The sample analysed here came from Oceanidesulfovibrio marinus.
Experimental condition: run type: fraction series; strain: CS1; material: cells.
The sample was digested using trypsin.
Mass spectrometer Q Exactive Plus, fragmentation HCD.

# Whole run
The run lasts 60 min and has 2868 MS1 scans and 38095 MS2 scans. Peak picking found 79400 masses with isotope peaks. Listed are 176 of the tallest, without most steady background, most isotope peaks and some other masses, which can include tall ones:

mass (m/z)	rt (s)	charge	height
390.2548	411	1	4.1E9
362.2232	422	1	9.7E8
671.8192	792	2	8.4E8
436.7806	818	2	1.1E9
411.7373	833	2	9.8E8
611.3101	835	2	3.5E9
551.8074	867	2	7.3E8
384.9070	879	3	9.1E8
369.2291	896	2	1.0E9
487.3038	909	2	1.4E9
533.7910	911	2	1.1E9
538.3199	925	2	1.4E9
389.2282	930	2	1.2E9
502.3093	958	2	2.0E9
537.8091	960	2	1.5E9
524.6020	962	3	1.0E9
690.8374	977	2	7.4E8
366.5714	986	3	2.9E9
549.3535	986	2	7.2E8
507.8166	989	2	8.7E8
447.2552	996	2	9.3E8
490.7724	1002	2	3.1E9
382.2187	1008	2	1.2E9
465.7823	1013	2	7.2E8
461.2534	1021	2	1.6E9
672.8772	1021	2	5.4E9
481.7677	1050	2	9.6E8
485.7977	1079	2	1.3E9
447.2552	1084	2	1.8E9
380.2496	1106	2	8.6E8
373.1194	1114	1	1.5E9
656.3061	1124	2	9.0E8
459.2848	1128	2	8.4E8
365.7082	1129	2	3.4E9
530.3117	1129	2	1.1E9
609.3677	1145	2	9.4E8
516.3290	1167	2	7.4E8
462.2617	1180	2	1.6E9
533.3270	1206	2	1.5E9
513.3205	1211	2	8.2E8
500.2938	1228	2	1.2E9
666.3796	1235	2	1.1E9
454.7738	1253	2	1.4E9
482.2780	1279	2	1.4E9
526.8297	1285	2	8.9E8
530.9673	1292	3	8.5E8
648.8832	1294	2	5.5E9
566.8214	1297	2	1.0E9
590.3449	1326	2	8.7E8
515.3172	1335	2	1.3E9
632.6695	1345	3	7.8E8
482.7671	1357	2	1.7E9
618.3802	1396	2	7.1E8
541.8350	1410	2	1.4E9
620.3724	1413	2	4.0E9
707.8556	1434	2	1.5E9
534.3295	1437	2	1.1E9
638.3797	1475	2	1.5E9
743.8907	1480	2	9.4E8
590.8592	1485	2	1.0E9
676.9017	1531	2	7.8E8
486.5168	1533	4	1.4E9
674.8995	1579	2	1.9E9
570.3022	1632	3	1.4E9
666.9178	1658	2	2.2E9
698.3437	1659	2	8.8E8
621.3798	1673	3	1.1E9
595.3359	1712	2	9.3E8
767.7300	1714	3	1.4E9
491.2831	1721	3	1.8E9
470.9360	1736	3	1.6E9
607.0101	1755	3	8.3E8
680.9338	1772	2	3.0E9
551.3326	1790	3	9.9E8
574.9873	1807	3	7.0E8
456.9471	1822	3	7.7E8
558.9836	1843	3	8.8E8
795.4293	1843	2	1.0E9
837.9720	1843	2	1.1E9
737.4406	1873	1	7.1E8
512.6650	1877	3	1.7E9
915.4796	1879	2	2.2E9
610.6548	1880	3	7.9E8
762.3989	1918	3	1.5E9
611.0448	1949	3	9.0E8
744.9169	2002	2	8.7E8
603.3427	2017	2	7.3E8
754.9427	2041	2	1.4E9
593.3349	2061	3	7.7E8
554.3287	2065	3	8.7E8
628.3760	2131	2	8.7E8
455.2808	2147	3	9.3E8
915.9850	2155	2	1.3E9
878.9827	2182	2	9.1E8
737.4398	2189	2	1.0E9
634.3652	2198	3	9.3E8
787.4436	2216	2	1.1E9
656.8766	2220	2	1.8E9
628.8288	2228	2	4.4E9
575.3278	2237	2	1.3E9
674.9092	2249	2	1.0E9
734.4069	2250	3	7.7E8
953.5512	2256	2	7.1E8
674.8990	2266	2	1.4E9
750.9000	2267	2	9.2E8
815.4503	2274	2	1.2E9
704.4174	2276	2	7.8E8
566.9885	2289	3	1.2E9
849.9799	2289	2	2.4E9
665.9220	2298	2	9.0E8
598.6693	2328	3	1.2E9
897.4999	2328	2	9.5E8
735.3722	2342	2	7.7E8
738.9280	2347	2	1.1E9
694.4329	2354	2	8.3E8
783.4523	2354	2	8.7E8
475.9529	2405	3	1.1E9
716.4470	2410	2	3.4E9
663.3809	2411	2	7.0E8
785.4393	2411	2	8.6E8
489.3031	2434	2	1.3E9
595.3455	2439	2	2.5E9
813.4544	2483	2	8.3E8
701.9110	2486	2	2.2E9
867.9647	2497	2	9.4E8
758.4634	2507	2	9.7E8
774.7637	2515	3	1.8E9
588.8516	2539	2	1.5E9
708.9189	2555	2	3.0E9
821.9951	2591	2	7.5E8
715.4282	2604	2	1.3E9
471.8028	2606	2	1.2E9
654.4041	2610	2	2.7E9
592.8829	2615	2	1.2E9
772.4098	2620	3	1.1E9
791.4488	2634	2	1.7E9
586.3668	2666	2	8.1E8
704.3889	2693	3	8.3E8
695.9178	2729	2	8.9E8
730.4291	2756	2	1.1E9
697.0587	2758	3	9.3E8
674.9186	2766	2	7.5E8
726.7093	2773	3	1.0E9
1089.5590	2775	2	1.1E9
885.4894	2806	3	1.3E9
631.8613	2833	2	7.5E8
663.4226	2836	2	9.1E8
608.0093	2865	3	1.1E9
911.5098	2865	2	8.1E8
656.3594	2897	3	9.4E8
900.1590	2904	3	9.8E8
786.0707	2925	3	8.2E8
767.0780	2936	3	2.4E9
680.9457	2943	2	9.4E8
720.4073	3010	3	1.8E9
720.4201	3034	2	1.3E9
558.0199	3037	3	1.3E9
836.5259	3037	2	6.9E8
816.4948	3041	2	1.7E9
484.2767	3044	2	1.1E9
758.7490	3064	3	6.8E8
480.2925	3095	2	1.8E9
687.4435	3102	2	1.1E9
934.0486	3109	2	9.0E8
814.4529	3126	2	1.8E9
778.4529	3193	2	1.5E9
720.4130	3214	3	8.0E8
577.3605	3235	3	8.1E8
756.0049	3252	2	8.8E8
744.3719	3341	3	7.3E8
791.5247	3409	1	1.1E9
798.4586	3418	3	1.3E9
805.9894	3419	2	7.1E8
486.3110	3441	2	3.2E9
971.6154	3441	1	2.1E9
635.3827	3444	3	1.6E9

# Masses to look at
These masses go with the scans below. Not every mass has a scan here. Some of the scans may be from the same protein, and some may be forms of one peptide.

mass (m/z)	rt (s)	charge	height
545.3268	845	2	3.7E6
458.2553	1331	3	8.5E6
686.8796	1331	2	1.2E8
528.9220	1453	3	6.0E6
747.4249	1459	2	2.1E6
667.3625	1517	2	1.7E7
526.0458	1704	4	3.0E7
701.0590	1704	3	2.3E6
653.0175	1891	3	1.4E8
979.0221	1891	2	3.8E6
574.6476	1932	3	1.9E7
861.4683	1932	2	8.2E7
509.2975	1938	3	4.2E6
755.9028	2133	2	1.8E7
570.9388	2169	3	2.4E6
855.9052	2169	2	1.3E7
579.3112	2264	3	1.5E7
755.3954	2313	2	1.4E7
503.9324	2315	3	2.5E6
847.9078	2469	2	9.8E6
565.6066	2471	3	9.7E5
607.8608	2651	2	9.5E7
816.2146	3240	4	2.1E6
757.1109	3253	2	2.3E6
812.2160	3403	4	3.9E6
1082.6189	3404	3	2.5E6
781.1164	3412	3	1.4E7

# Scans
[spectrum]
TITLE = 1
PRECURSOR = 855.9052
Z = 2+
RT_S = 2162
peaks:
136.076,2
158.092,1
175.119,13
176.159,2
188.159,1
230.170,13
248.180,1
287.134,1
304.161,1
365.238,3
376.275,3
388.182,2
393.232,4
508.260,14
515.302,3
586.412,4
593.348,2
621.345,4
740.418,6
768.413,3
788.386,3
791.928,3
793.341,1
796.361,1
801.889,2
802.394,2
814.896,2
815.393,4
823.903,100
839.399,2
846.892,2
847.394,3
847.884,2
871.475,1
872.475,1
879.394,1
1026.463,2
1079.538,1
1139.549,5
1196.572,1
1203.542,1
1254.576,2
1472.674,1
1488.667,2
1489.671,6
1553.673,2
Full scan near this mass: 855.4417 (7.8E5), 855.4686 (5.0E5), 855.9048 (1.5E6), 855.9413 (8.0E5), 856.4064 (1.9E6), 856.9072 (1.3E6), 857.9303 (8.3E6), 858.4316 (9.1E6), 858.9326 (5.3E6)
Sequence: (+229.16)-YDIFM(+15.99)NNYTER - 99%
Source protein: Arylsulfatase (E8L03_07205, A0ABX6NNJ0)
Ions assigned: Imm-Y at 136.076; y1-NH3 at 158.092; y1 at 175.119; whole tag at 230.170; y2-NH3 at 287.134; y2 at 304.161; a1 at 365.238; y3-NH3 at 388.182; b1 at 393.232; b2 at 508.260; a3 at 593.348; b3 at 621.345; a4 at 740.418; b4 at 768.413; y6 at 796.361; parent-CH4SO++ at 823.903; parent-H2O++ at 846.892; parent-NH3++ at 847.394; y7-CH4SO at 879.394; y8-CH4SO at 1026.463; b7-CH4SO at 1079.538; y9-CH4SO at 1139.549; y9 at 1203.542; y10-CH4SO at 1254.576

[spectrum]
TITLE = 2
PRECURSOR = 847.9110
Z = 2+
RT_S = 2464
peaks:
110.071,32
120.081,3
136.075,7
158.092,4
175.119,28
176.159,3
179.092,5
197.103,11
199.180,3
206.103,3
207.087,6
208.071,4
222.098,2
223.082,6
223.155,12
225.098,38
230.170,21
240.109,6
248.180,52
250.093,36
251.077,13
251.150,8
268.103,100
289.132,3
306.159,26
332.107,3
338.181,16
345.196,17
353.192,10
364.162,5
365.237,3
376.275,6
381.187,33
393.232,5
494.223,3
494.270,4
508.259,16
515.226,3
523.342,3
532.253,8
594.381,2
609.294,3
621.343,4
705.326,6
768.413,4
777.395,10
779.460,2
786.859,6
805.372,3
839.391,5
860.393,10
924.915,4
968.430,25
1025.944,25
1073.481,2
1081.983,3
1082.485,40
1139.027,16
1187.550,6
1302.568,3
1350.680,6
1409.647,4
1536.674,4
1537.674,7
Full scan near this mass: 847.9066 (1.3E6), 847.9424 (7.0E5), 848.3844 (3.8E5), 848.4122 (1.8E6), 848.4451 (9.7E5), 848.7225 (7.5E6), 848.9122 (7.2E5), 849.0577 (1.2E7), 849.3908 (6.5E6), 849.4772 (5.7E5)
Compared with scan 1, this peptide measures about 15.99 Da lighter. Recurring here: scan 1's b1, b2, b3, b4 and y1. Moved by the same mass: scan 1's y9 to 1187.550.
Sequence: (+229.16)-YDIFMNNYTER - 90%
Source protein: Arylsulfatase (E8L03_07205, A0ABX6NNJ0)
Ions assigned: Imm-F at 120.081; Imm-Y at 136.075; y1-NH3 at 158.092; y1 at 175.119; whole tag at 230.170; a1 at 365.237; b1 at 393.232; b2 at 508.259; b3 at 621.343; b4 at 768.413; parent-NH3++ at 839.391; y9 at 1187.550; y10 at 1302.568

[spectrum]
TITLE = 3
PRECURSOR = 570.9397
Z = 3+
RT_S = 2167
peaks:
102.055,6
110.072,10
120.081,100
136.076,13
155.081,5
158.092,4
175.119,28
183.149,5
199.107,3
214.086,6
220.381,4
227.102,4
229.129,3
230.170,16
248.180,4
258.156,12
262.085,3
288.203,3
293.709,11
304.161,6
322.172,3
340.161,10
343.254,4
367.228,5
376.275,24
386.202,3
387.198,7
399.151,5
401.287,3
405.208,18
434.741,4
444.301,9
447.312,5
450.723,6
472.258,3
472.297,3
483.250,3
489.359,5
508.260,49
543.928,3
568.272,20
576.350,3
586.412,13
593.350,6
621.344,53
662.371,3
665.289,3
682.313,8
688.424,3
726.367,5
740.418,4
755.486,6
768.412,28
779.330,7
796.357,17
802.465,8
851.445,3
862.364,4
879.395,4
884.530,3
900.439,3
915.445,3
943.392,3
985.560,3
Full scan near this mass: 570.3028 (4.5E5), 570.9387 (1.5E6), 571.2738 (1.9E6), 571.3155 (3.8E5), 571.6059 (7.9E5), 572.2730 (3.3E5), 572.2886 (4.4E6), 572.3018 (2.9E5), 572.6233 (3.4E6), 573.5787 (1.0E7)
Same neutral mass as scan 1, in a different charge state and at about the same time. Recurring here: scan 1's b2, b3, b4, y1, y2 and y6.
Sequence: (+229.16)-YDIFM(+15.99)NNYTER - 99%
Source protein: Arylsulfatase (E8L03_07205, A0ABX6NNJ0)
Ions assigned: Imm-E at 102.055; Imm-F at 120.081; Imm-Y at 136.076; y1-NH3 at 158.092; y1 at 175.119; whole tag at 230.170; M(+15.99)N internal at 262.085; y2 at 304.161; y3-H2O at 387.198; y3 at 405.208; b2 at 508.260; y4 at 568.272; a3 at 593.350; b3 at 621.344; y5-NH3 at 665.289; y5 at 682.313; a4 at 740.418; b4 at 768.412; y6-NH3 at 779.330; y6 at 796.357; b5-CH4SO at 851.445; y7-CH4SO at 879.395; b5 at 915.445; y7 at 943.392

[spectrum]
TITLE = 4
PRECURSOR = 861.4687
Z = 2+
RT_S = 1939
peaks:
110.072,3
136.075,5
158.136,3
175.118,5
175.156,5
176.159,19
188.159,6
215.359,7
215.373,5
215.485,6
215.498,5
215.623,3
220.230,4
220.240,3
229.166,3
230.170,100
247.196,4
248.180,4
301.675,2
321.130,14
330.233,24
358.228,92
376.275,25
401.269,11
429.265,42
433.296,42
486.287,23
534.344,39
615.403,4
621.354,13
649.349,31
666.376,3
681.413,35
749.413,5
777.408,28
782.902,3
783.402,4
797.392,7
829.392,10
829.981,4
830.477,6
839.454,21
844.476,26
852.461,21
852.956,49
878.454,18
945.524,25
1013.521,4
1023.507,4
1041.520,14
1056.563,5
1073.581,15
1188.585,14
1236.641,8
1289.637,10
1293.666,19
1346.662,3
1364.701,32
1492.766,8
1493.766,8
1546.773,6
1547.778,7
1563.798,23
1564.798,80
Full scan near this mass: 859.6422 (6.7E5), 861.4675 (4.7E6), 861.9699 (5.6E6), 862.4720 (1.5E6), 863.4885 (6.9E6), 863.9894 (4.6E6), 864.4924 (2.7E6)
Sequence: (+229.16)-QAGYQTYFTGK(+229.16) - 99%
Source protein: Arylsulfatase (E8L03_07205, A0ABX6NNJ0)
Ions assigned: Imm-Y at 136.075; whole tag at 230.170; a1 at 330.233; b1 at 358.228; y1 at 376.275; a2 at 401.269; b2 at 429.265; y2 at 433.296; b3 at 486.287; y3 at 534.344; a4 at 621.354; b4 at 649.349; y4 at 681.413; a5 at 749.413; b5 at 777.408; y5 at 844.476; parent-H2O++ at 852.461; parent-NH3++ at 852.956; b6 at 878.454; y6 at 945.524; a7 at 1013.521; b7-H2O at 1023.507; b7 at 1041.520; y7-NH3 at 1056.563; y7 at 1073.581; b8 at 1188.585; y8 at 1236.641; b9 at 1289.637; y9 at 1293.666; b10 at 1346.662; y10 at 1364.701

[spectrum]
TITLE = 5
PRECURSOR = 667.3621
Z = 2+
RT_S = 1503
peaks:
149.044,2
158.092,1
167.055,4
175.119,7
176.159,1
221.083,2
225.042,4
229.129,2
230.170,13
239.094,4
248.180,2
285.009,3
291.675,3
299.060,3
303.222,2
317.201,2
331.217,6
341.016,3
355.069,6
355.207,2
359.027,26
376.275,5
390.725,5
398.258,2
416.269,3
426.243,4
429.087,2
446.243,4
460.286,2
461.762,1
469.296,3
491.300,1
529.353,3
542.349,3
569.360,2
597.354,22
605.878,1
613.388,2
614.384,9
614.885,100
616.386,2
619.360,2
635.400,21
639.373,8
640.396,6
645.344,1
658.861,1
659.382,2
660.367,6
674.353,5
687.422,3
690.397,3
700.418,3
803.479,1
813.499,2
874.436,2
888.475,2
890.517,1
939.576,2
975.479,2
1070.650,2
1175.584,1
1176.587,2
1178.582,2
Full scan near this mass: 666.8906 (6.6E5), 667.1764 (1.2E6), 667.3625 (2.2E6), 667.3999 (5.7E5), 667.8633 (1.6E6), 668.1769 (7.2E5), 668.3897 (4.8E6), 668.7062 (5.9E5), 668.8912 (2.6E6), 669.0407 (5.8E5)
Sequence: (+229.16)-TDLDAETIAR - 80%
Source protein: ATP-dependent protease subunit HslV (hslV, A0ABX6NDV0), if the peptide is right
Ions assigned: y1-NH3 at 158.092; y1 at 175.119; y2-NH3 at 229.129; whole tag at 230.170; a1 at 303.222; b1 at 331.217; b2 at 446.243; y4 at 460.286; y6 at 660.367; b4 at 674.353; b6 at 874.436; y8 at 888.475; b7 at 975.479

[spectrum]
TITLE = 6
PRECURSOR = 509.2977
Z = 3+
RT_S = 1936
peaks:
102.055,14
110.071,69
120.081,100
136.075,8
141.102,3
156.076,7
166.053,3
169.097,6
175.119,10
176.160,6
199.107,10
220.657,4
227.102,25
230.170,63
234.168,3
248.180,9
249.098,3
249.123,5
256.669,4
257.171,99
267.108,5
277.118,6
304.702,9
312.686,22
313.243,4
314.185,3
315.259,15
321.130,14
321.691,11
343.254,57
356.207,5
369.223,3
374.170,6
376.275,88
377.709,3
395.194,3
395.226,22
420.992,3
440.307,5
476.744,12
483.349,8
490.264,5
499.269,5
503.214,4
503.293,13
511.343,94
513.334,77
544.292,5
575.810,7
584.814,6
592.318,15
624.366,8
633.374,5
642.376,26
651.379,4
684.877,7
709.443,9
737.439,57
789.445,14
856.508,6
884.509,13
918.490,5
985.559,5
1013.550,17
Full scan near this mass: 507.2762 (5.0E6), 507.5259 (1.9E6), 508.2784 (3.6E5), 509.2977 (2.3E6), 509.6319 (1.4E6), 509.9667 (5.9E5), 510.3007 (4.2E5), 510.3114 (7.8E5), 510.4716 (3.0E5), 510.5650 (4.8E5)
Sequence: (+229.16)-LPAPEFEHK(+229.16) - 99%
Source protein: Arylsulfatase (E8L03_07205, A0ABX6NNJ0)
Ions assigned: Imm-E at 102.055; Imm-H at 110.071; Imm-F at 120.081; PA-CO internal at 141.102; PA internal at 169.097; PE-CO internal at 199.107; PE internal at 227.102; whole tag at 230.170; EH-H2O internal at 249.098; EF-CO internal at 249.123; y2++ at 257.171; EH internal at 267.108; EF internal at 277.118; y3-H2O++ at 312.686; a1 at 315.259; y3++ at 321.691; b1 at 343.254; PEF internal at 374.170; y1 at 376.275; PAPE internal at 395.194; y4++ at 395.226; b2 at 440.307; a3 at 483.349; y6-H2O++ at 499.269; PEFE internal at 503.214; parent-H2O+++ at 503.293; b3 at 511.343; y2 at 513.334; b8++ at 575.810; y8++ at 592.318; y3-H2O at 624.366; y3 at 642.376; a5 at 709.443; b5 at 737.439; y4 at 789.445; a6 at 856.508; b6 at 884.509; y5 at 918.490; a7 at 985.559; b7 at 1013.550

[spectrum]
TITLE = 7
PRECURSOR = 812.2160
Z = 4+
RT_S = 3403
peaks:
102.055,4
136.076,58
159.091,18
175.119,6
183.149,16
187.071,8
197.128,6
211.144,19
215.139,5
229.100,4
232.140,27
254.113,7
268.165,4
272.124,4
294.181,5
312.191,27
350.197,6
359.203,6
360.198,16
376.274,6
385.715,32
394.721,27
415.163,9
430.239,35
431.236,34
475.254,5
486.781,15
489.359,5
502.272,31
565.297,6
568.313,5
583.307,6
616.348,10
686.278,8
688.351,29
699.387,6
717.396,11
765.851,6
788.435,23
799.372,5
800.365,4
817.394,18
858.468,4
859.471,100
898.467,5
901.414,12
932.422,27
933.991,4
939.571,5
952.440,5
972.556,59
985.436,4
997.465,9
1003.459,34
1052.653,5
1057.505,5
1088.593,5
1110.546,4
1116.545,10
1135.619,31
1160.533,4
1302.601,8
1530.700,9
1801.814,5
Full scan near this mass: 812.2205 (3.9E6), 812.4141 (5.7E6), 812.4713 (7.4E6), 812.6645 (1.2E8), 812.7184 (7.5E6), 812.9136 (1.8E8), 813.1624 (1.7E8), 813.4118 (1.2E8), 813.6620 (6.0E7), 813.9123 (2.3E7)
Sequence: (+229.16)-LIVESVSIPVIASGGAGNPQHMADALIK(+229.16) - 60%
Source protein: Imidazole glycerol phosphate synthase subunit HisF (hisF, A0ABX6NIH8), if the peptide is right
Ions assigned: Imm-E at 102.055; y1 at 376.274; y2 at 489.359; y16++ at 898.467; y17++ at 933.991; b7-H2O at 939.571; b8-H2O at 1052.653; y20++ at 1088.593

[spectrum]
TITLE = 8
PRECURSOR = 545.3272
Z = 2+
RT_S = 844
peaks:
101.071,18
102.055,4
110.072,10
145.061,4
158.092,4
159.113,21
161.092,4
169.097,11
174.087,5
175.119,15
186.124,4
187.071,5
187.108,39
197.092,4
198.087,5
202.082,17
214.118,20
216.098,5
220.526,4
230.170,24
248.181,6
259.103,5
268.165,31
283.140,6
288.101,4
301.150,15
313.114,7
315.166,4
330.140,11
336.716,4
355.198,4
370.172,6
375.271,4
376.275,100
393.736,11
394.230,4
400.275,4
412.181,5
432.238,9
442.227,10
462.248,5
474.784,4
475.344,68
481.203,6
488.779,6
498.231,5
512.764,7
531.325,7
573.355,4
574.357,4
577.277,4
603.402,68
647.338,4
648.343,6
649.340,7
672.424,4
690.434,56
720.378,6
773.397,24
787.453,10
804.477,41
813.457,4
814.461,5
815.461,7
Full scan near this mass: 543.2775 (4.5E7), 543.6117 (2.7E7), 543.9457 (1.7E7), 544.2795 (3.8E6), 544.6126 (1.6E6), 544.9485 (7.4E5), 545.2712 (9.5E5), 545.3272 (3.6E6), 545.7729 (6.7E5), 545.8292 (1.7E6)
Sequence: VSVNSGAVK(+229.16) - 99%
Source protein: Imidazole glycerol phosphate synthase subunit HisF (hisF, A0ABX6NIH8)
Ions assigned: SG internal at 145.061; a2 at 159.113; b2-H2O at 169.097; NS-CO internal at 174.087; VN-CO internal at 186.124; b2 at 187.108; SGA-H2O internal at 198.087; NS internal at 202.082; VN internal at 214.118; SGA internal at 216.098; whole tag at 230.170; NSG internal at 259.103; b3-H2O at 268.165; SVN-H2O internal at 283.140; SVN internal at 301.150; SGAV internal at 315.166; NSGA internal at 330.140; y5-H2O++ at 336.716; y1 at 376.275; y6-H2O++ at 393.736; y6-NH3++ at 394.230; y2 at 475.344; y4 at 603.402; y5-H2O at 672.424; y5 at 690.434; y6-NH3 at 787.453; y6 at 804.477

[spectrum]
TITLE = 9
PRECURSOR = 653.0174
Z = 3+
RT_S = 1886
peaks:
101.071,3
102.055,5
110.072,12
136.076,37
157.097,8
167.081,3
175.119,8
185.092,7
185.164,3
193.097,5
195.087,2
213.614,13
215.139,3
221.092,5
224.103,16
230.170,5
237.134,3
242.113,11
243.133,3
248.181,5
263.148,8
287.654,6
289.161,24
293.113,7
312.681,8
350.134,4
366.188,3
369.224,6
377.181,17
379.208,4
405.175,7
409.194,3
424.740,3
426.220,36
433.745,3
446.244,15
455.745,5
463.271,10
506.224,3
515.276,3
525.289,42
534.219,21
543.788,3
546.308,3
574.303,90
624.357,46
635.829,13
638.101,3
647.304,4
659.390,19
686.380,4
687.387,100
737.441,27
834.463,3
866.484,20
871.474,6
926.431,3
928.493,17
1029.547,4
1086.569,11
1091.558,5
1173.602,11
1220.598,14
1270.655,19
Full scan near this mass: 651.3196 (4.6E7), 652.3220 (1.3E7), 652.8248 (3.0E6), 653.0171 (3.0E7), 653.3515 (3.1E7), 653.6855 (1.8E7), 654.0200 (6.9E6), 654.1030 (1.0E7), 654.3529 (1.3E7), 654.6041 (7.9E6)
Sequence: (+229.16)-SEQIPSGYEIVVHGGR - 99%
Source protein: Imidazole glycerol phosphate synthase subunit HisF (hisF, A0ABX6NIH8)
Ions assigned: Imm-Q at 101.071; Imm-E at 102.055; Imm-H at 110.072; Imm-Y at 136.076; PS-CO internal at 157.097; PS-H2O internal at 167.081; y1 at 175.119; PS internal at 185.092; GY-CO internal at 193.097; HG internal at 195.087; y4++ at 213.614; EI-CO internal at 215.139; GY internal at 221.092; PSG-H2O internal at 224.103; whole tag at 230.170; VH internal at 237.134; PSG internal at 242.113; EI internal at 243.133; y5++ at 263.148; y3 at 289.161; YE internal at 293.113; y6++ at 312.681; GYE internal at 350.134; y7++ at 369.224; PSGY internal at 405.175; y4-NH3 at 409.194; y8-H2O++ at 424.740; y4 at 426.220; y8++ at 433.745; b2 at 446.244; y9++ at 515.276; y5 at 525.289; PSGYE internal at 534.219; y10++ at 543.788; a3 at 546.308; b3 at 574.303; y6 at 624.357; y12++ at 635.829; PSGYEI internal at 647.304; a4 at 659.390; b4 at 687.387; y7 at 737.441; y8 at 866.484; b6 at 871.474; b7 at 928.493; y9 at 1029.547; y10 at 1086.569; b8 at 1091.558; y11 at 1173.602; b9 at 1220.598; y12 at 1270.655

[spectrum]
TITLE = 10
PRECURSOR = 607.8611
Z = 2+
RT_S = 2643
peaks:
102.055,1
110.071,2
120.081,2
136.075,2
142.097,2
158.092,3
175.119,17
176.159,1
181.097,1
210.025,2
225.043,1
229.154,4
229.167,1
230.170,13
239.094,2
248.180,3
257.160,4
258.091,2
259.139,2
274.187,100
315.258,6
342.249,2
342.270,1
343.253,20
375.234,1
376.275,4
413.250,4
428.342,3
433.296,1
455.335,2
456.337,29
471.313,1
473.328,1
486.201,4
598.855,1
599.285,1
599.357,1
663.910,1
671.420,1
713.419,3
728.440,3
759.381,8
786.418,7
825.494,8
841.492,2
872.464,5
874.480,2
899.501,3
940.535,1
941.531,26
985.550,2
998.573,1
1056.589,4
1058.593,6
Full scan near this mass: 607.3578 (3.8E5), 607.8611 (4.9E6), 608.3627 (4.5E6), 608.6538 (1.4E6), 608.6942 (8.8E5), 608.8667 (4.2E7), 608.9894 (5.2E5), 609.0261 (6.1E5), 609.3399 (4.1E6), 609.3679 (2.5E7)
Sequence: (+229.16)-IIPC(+57.02)LDVR - 90%
Source protein: Imidazole glycerol phosphate synthase subunit HisF (hisF, A0ABX6NIH8)
Ions assigned: y1-NH3 at 158.092; y1 at 175.119; whole tag at 230.170; y2-NH3 at 257.160; PC(+57.02) internal at 258.091; y2 at 274.187; a1 at 315.258; b1 at 343.253; a2 at 428.342; b2 at 456.337; PC(+57.02)LD internal at 486.201; parent-H2O++ at 598.855; parent-H2O++ isotope at 599.357; b4 at 713.419; y6 at 759.381; y7 at 872.464; b6 at 941.531

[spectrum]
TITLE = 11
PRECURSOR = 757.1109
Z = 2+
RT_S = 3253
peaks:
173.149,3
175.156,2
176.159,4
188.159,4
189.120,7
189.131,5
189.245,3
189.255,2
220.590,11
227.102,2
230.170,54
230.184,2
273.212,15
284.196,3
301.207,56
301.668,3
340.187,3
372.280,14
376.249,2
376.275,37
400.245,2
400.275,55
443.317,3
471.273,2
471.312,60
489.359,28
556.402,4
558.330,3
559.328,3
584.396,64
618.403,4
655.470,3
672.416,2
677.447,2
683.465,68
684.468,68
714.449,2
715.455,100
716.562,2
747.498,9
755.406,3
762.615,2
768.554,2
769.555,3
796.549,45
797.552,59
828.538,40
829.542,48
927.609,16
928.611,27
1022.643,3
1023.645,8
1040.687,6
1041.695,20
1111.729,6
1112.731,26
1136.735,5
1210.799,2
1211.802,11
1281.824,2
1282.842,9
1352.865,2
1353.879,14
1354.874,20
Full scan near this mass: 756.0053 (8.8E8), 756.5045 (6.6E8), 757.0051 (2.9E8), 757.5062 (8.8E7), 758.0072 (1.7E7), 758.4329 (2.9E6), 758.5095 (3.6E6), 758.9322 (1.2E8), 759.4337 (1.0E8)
Sequence: unknown
A peptide near this m/z would explain some peaks: (+229.16)-AVALVLPELK(+229.16) (2+), giving y1 at 376.275; b2 at 400.275; b3 at 471.312; y2 at 489.359; b4 at 584.396; y3 at 618.403; b5 at 683.465; y4 at 715.455; b6 at 796.549; y5 at 828.538; y6 at 927.609; b8 at 1022.643; y7 at 1040.687; y8 at 1111.729; y9 at 1210.799

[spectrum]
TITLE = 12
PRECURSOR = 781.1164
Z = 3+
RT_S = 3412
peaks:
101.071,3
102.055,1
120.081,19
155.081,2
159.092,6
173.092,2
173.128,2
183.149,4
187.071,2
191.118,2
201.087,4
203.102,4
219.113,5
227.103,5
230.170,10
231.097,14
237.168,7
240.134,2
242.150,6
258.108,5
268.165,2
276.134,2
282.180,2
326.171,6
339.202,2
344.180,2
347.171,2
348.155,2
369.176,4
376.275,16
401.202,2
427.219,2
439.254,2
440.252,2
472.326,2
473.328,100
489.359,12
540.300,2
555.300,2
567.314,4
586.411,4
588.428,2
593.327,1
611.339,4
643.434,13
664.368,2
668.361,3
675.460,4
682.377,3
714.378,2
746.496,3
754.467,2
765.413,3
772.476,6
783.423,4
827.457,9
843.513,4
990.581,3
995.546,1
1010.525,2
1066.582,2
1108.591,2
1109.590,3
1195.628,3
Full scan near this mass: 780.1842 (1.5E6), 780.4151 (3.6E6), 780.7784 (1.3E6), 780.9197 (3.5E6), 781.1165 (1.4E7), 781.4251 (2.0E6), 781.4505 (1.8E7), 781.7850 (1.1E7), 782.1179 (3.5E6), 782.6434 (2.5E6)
Sequence: (+229.16)-QGQGGGLPAAEWTLASVLK(+229.16) - 99%
Source protein: Arylsulfatase (E8L03_07205, A0ABX6NNJ0)
Ions assigned: Imm-Q at 101.071; Imm-E at 102.055; Imm-W at 159.092; whole tag at 230.170; y1 at 376.275; y2 at 489.359; y3 at 588.428; y4 at 675.460; b6 at 714.378; y5 at 746.496; b7 at 827.457; b9 at 995.546; b10 at 1066.582; b11 at 1195.628

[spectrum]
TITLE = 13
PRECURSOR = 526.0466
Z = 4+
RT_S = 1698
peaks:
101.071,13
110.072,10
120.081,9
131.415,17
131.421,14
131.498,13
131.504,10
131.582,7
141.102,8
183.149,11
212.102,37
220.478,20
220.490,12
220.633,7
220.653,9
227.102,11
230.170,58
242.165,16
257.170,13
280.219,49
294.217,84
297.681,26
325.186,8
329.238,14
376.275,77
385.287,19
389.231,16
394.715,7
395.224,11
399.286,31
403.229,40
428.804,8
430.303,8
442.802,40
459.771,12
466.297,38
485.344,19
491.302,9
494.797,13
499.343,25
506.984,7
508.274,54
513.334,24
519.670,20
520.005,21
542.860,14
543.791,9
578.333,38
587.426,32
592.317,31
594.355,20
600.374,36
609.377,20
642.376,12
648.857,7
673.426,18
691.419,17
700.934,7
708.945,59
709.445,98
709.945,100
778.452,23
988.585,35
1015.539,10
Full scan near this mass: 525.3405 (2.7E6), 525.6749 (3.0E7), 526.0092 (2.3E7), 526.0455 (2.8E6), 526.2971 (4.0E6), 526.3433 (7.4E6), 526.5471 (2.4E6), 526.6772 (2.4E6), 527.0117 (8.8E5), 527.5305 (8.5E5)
Relative to scan 6, the neutral mass is about 575.29 Da heavier. Shared peaks include scan 6's y1, y2, y2++, y3, y4++ and y8++.
Sequence: (+229.16)-VHQPNLPAPEFEHK(+229.16) - 99%
Source protein: Arylsulfatase (E8L03_07205, A0ABX6NNJ0)
Ions assigned: Imm-Q at 101.071; Imm-H at 110.072; Imm-F at 120.081; whole tag at 230.170; y2++ at 257.170; b3++ at 297.681; PNL internal at 325.186; b1 at 329.238; y1 at 376.275; b5-NH3++ at 394.715; y4++ at 395.224; b5++ at 403.229; b6++ at 459.771; b2 at 466.297; y6++ at 508.274; y2 at 513.334; y7++ at 543.791; y8++ at 592.317; b3 at 594.355; y3 at 642.376; y9++ at 648.857; y6 at 1015.539

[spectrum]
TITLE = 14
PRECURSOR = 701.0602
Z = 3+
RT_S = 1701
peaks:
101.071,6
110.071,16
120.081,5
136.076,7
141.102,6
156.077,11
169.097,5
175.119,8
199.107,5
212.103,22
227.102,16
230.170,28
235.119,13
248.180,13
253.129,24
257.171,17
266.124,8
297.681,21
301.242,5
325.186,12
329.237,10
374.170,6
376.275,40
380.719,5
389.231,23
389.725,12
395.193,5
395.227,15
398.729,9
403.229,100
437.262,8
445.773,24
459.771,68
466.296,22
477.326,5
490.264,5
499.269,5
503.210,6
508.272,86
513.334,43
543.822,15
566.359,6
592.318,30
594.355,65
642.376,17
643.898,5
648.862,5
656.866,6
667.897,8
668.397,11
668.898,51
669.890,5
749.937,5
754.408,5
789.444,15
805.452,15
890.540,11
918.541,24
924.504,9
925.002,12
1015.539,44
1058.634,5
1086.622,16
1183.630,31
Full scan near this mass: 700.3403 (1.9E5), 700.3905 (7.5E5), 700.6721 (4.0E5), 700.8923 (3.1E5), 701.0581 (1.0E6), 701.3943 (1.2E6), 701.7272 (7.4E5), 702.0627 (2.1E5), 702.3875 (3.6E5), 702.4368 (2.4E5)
The same neutral mass as scan 13, in a different charge state and at about the same time. Shared peaks include scan 13's y2, y2++, y3, y4++, y6, y6++, y8++ and y9++.
Sequence: (+229.16)-VHQPNLPAPEFEHK(+229.16) - 99%
Source protein: Arylsulfatase (E8L03_07205, A0ABX6NNJ0)
Ions assigned: Imm-Q at 101.071; Imm-H at 110.071; Imm-F at 120.081; PA-CO internal at 141.102; PA internal at 169.097; PE-CO internal at 199.107; PN internal at 212.103; PE internal at 227.102; whole tag at 230.170; y2++ at 257.171; HQ internal at 266.124; b3++ at 297.681; a1 at 301.242; PNL internal at 325.186; b1 at 329.237; PEF internal at 374.170; y1 at 376.275; PAPE internal at 395.193; y4++ at 395.227; b5++ at 403.229; b6++ at 459.771; b2 at 466.296; y6-H2O++ at 499.269; PEFE internal at 503.210; y6++ at 508.272; y2 at 513.334; a3 at 566.359; y8++ at 592.318; b3 at 594.355; y3 at 642.376; y9++ at 648.862; b10++ at 656.866; y11++ at 754.408; y4 at 789.444; b5 at 805.452; a6 at 890.540; b6 at 918.541; y6 at 1015.539; a8 at 1058.634; b8 at 1086.622; y8 at 1183.630

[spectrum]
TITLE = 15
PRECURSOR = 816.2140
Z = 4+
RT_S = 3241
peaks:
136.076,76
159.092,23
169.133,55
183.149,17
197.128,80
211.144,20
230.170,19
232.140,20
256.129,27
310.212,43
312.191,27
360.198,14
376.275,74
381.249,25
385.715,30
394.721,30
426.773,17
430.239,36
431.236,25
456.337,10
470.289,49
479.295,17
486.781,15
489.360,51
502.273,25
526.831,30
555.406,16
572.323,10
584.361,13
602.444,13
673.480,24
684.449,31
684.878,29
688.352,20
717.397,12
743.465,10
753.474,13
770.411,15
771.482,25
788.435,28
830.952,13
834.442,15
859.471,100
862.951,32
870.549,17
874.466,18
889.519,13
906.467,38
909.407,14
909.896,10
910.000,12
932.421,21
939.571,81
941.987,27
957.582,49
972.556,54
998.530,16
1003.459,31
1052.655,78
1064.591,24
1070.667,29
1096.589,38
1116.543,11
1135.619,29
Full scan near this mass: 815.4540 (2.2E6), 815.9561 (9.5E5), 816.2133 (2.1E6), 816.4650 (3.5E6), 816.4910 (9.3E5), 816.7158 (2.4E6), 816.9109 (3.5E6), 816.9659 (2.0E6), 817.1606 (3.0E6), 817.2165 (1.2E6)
Sequence: (+229.16)-LIVESVSIPVIASGGAGNPQHM(+15.99)ADALIK(+229.16) - 99%
Source protein: Imidazole glycerol phosphate synthase subunit HisF (hisF, A0ABX6NIH8)
Ions assigned: whole tag at 230.170; IPV internal at 310.212; y1 at 376.275; PVIA internal at 381.249; b2 at 456.337; y2 at 489.360; b3 at 555.406; y8++ at 572.323; y3 at 602.444; y4 at 673.480; b4 at 684.449; y10++ at 684.878; b5-H2O at 753.474; y12++ at 770.411; b5 at 771.482; y15-CH4SO++ at 830.952; y14++ at 834.442; y15++ at 862.951; b6 at 870.549; y16-CH4SO++ at 874.466; y16++ at 906.467; b7-H2O at 939.571; y17++ at 941.987; b7 at 957.582; y18++ at 998.530; b8-H2O at 1052.655; y20-CH4SO++ at 1064.591; b8 at 1070.667; y20++ at 1096.589

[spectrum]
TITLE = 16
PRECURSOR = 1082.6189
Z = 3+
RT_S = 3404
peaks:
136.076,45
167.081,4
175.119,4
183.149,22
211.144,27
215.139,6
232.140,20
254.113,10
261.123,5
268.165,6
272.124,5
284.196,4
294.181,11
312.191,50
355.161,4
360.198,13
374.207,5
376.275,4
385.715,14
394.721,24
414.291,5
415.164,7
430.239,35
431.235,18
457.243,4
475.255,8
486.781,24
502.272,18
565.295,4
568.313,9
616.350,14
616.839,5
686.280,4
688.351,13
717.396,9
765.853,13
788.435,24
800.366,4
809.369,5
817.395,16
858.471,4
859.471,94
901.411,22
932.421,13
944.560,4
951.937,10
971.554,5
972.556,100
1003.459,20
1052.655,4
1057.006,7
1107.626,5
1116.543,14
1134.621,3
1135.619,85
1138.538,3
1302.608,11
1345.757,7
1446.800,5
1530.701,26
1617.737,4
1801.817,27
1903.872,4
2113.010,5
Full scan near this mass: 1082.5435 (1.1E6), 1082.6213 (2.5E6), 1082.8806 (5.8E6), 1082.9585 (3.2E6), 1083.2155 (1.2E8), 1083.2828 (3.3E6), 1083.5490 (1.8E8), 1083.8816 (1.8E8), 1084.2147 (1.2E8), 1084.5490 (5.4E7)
Sequence: (+229.16)-LIVESVSIPVIASGGAGNPQHMADALIK(+229.16) - 60%; (+229.16)-TPLTSILGFARLIDK(+229.16)EFVNNYYGR - 10%
Source protein: Imidazole glycerol phosphate synthase subunit HisF (hisF, A0ABX6NIH8), if the peptide is right
Ions assigned (first sequence): y1 at 376.275; y7-H2O at 972.556; b8-H2O at 1052.655

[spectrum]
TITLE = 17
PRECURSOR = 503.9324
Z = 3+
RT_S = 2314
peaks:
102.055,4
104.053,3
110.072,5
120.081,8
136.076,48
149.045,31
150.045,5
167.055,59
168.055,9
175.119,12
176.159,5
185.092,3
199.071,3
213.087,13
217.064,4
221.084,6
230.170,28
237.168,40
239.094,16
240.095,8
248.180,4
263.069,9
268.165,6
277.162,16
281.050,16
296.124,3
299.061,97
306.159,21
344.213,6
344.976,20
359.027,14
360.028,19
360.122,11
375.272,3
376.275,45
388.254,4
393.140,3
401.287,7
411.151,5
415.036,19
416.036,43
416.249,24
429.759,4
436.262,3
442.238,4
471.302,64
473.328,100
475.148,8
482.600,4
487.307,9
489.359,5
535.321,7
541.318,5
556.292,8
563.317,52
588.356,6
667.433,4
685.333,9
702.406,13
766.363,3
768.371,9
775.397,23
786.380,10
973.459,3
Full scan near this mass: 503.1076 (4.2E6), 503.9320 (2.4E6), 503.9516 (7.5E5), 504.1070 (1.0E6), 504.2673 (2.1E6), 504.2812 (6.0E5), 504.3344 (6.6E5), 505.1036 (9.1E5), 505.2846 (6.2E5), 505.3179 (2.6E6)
Sequence: (+229.16)-WFPDM(+15.99)DPK(+229.16) - 99%
Source protein: Arylsulfatase (E8L03_07205, A0ABX6NNJ0)
Ions assigned: Imm-M at 104.053; Imm-F at 120.081; whole tag at 230.170; y2++ at 237.168; PDM(+15.99) internal at 360.122; y1 at 376.275; a1 at 388.254; b1 at 416.249; y2 at 473.328; PDM(+15.99)D internal at 475.148; parent-CH4SO+++ at 482.600; a2 at 535.321; b2 at 563.317; y3 at 588.356; b4 at 775.397; b6-CH4SO at 973.459

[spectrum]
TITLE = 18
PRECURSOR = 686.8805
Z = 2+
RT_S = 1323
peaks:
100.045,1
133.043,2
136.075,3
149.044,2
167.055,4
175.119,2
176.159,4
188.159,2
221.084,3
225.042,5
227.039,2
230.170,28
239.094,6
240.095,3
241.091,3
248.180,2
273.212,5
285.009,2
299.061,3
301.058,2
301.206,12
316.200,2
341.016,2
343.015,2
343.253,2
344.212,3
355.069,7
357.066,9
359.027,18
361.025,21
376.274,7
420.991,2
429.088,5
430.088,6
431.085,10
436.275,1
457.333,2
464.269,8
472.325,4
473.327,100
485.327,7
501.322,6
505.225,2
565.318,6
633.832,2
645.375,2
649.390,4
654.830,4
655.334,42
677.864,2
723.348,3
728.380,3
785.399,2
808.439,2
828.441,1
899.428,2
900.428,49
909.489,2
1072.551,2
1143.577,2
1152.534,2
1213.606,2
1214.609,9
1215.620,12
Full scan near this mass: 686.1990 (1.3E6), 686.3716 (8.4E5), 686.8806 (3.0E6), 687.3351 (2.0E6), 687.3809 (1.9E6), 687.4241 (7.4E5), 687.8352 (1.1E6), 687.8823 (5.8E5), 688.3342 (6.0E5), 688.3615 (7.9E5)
Sequence: (+229.16)-AYTYGDPK(+229.16) - 99%
Source protein: Arylsulfatase (E8L03_07205, A0ABX6NNJ0)
Ions assigned: Imm-Y at 136.075; whole tag at 230.170; a1 at 273.212; b1 at 301.206; y1 at 376.274; a2 at 436.275; b2 at 464.269; y2 at 473.327; b3 at 565.318; y4 at 645.375; b4 at 728.380; b5 at 785.399; y5 at 808.439; b6 at 900.428; y6 at 909.489; y7 at 1072.551

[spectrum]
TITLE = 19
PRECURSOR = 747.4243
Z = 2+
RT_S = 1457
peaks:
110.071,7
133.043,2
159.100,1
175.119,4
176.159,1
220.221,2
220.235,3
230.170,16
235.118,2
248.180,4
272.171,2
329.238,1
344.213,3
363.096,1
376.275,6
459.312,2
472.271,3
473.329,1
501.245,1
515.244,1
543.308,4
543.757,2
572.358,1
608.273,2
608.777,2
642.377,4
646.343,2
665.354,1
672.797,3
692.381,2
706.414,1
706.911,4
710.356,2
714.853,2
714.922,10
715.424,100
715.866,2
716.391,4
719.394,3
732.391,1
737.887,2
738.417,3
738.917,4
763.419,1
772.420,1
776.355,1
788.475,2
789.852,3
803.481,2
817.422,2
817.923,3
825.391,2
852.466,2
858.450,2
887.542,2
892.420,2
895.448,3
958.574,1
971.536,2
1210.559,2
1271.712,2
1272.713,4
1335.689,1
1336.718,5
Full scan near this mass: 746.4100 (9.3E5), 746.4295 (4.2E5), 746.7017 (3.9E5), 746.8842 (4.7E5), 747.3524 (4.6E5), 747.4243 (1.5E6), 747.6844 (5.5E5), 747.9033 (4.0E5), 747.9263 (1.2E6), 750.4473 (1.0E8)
Sequence: (+229.16)-NQAVSELM(+15.99)K(+229.16) - 85%
Source protein: Arylsulfatase (E8L03_07205, A0ABX6NNJ0)
Ions assigned: whole tag at 230.170; b1 at 344.213; y1 at 376.275; y2-CH4SO at 459.312; b2 at 472.271; b3 at 543.308; b4 at 642.377; parent-CH4SO++ at 715.424; parent-H2O++ at 738.417; parent-H2O++ isotope at 738.917; y5-CH4SO at 788.475; y5 at 852.466; b6 at 858.450; y6-CH4SO at 887.542; y7-CH4SO at 958.574; b7 at 971.536

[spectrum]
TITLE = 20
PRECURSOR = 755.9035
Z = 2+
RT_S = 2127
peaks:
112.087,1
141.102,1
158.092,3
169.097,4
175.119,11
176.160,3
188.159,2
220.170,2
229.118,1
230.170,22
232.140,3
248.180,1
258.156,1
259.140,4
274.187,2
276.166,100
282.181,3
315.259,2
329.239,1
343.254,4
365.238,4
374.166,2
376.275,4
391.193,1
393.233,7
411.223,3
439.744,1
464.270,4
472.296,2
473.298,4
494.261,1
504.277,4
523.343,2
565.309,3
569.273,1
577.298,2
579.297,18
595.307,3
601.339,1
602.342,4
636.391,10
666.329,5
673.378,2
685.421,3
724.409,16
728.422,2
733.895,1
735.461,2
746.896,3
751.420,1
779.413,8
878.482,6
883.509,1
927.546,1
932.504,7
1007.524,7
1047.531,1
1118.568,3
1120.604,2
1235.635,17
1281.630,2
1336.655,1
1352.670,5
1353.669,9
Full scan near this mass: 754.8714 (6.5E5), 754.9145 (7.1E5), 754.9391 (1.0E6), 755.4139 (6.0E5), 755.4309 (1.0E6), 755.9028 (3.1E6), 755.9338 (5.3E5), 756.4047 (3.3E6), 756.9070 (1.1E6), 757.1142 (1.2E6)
Sequence: (+229.16)-YADSIVELDTR - 99%
Source protein: Arylsulfatase (E8L03_07205, A0ABX6NNJ0)
Ions assigned: Imm-R-NH3 at 112.087; y1-NH3 at 158.092; y1 at 175.119; VE internal at 229.118; whole tag at 230.170; y2-H2O at 258.156; y2-NH3 at 259.140; y2 at 276.166; a1 at 365.238; y3-NH3 at 374.166; y3 at 391.193; b1 at 393.233; b2 at 464.270; y4 at 504.277; b3 at 579.297; b4 at 666.329; parent-H2O++ at 746.896; a5 at 751.420; b5 at 779.413; b6 at 878.482; y8 at 932.504; b7 at 1007.524; y9 at 1047.531; y10 at 1118.568; b8 at 1120.604; b9 at 1235.635

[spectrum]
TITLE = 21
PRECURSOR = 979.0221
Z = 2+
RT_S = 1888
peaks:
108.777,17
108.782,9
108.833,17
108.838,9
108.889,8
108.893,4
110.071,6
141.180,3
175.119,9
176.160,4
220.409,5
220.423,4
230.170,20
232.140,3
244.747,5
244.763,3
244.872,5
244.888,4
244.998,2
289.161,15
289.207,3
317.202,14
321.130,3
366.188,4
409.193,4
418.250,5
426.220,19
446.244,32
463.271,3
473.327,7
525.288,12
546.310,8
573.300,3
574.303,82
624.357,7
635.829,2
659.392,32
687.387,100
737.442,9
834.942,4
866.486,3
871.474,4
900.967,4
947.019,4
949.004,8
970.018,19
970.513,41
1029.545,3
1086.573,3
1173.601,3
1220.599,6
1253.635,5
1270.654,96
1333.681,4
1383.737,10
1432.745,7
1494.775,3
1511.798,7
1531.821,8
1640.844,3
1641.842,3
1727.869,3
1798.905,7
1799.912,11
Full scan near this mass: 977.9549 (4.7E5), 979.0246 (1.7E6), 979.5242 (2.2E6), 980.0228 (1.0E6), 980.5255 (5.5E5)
Same neutral mass as scan 9, in a different charge state and at about the same time. The peaks in common include that scan's y6, y7, y8, y9, y10, y11, y12 and y12++.
Sequence: (+229.16)-SEQIPSGYEIVVHGGR - 99%
Source protein: Imidazole glycerol phosphate synthase subunit HisF (hisF, A0ABX6NIH8)
Ions assigned: Imm-H at 110.071; y1 at 175.119; whole tag at 230.170; y2 at 232.140; y3 at 289.161; a1 at 289.207; b1 at 317.202; y4-NH3 at 409.193; a2 at 418.250; y4 at 426.220; b2 at 446.244; y5 at 525.288; a3 at 546.310; b3 at 574.303; y6 at 624.357; y12++ at 635.829; a4 at 659.392; b4 at 687.387; y7 at 737.442; b13++ at 834.942; y8 at 866.486; b6 at 871.474; parent-H2O++ at 970.018; parent-NH3++ at 970.513; y9 at 1029.545; y10 at 1086.573; y11 at 1173.601; b9 at 1220.599; y12-NH3 at 1253.635; y12 at 1270.654; b10 at 1333.681; y13 at 1383.737; b11 at 1432.745; y14-NH3 at 1494.775; y14 at 1511.798; b12 at 1531.821; y15 at 1640.844; y15 isotope at 1641.842

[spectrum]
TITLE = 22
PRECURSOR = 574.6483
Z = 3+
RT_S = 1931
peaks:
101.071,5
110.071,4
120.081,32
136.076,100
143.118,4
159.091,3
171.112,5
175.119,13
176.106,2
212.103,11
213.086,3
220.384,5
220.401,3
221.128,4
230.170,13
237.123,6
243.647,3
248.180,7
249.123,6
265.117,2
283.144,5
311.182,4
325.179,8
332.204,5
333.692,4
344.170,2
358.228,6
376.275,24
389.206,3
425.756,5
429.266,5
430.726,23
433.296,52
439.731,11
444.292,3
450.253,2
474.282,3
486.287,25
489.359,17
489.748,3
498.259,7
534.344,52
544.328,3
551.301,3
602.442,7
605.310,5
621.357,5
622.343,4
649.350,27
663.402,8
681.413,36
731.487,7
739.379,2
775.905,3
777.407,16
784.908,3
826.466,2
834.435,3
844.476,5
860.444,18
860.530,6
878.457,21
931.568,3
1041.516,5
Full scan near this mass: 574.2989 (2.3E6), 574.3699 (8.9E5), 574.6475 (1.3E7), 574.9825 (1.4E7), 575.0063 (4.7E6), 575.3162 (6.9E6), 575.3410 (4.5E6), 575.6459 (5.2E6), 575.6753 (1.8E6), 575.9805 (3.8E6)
Same neutral mass as scan 4, in a different charge state and at about the same time. The peaks in common include that scan's b5, b6, b7, y1, y2, y3, y4 and y5.
Sequence: (+229.16)-QAGYQTYFTGK(+229.16) - 99%
Source protein: Arylsulfatase (E8L03_07205, A0ABX6NNJ0)
Ions assigned: Imm-Q at 101.071; Imm-F at 120.081; Imm-Y at 136.076; FT-CO internal at 221.128; whole tag at 230.170; TY-CO internal at 237.123; FT internal at 249.123; TY internal at 265.117; y4-H2O++ at 332.204; b1 at 358.228; y1 at 376.275; b2 at 429.266; y2 at 433.296; b3 at 486.287; y3 at 534.344; a4 at 621.357; b4 at 649.350; y4-H2O at 663.402; y4 at 681.413; b5 at 777.407; y5-H2O at 826.466; y5 at 844.476; b6-H2O at 860.444; b6 at 878.457; b7 at 1041.516

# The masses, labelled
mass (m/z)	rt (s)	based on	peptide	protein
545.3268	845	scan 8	VSVNSGAVK(+229.16)	hisF
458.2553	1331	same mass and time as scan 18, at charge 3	(+229.16)-AYTYGDPK(+229.16)	Arylsulfatase (A0ABX6NNJ0)
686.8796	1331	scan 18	(+229.16)-AYTYGDPK(+229.16)	Arylsulfatase (A0ABX6NNJ0)
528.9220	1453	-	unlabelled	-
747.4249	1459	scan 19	(+229.16)-NQAVSELM(+15.99)K(+229.16)	Arylsulfatase (A0ABX6NNJ0)
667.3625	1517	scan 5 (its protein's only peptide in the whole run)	(+229.16)-TDLDAETIAR (uncertain)	hslV, if the peptide is right (rests on one peptide)
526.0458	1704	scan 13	(+229.16)-VHQPNLPAPEFEHK(+229.16)	Arylsulfatase (A0ABX6NNJ0)
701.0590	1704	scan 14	(+229.16)-VHQPNLPAPEFEHK(+229.16)	Arylsulfatase (A0ABX6NNJ0)
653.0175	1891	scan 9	(+229.16)-SEQIPSGYEIVVHGGR	hisF
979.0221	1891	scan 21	(+229.16)-SEQIPSGYEIVVHGGR	hisF
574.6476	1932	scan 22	(+229.16)-QAGYQTYFTGK(+229.16)	Arylsulfatase (A0ABX6NNJ0)
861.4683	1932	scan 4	(+229.16)-QAGYQTYFTGK(+229.16)	Arylsulfatase (A0ABX6NNJ0)
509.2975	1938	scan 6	(+229.16)-LPAPEFEHK(+229.16)	Arylsulfatase (A0ABX6NNJ0)
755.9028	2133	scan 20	(+229.16)-YADSIVELDTR	Arylsulfatase (A0ABX6NNJ0)
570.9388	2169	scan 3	(+229.16)-YDIFM(+15.99)NNYTER	Arylsulfatase (A0ABX6NNJ0)
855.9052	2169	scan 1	(+229.16)-YDIFM(+15.99)NNYTER	Arylsulfatase (A0ABX6NNJ0)
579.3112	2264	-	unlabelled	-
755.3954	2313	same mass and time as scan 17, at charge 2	(+229.16)-WFPDM(+15.99)DPK(+229.16)	Arylsulfatase (A0ABX6NNJ0)
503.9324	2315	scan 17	(+229.16)-WFPDM(+15.99)DPK(+229.16)	Arylsulfatase (A0ABX6NNJ0)
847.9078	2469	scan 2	(+229.16)-YDIFMNNYTER	Arylsulfatase (A0ABX6NNJ0)
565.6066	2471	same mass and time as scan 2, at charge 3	(+229.16)-YDIFMNNYTER	Arylsulfatase (A0ABX6NNJ0)
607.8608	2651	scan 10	(+229.16)-IIPC(+57.02)LDVR	hisF
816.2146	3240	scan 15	(+229.16)-LIVESVSIPVIASGGAGNPQHM(+15.99)ADALIK(+229.16)	hisF
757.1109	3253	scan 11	unlabelled	-
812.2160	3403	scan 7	(+229.16)-LIVESVSIPVIASGGAGNPQHMADALIK(+229.16) (uncertain)	hisF, if the peptide is right
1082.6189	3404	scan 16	(+229.16)-LIVESVSIPVIASGGAGNPQHMADALIK(+229.16) (uncertain)	hisF, if the peptide is right
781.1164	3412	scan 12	(+229.16)-QGQGGGLPAAEWTLASVLK(+229.16)	Arylsulfatase (A0ABX6NNJ0)

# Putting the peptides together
- Scans 1, 2, 3, 4, 6, 12, 13, 14, 17, 18, 19, 20 and 22: 9 peptides of Arylsulfatase (E8L03_07205, A0ABX6NNJ0). These scans cover residues 102-131, 160-175, 251-264, 271-281, 471-481 and 489-497 of its 544 residues.
- Scans 8, 9, 10, 15 and 21: 4 peptides of Imidazole glycerol phosphate synthase subunit HisF (hisF, A0ABX6NIH8). These scans cover residues 6-13, 100-108, 137-152 and 195-222 of its 259 residues. Scans 7 and 16 may belong here too.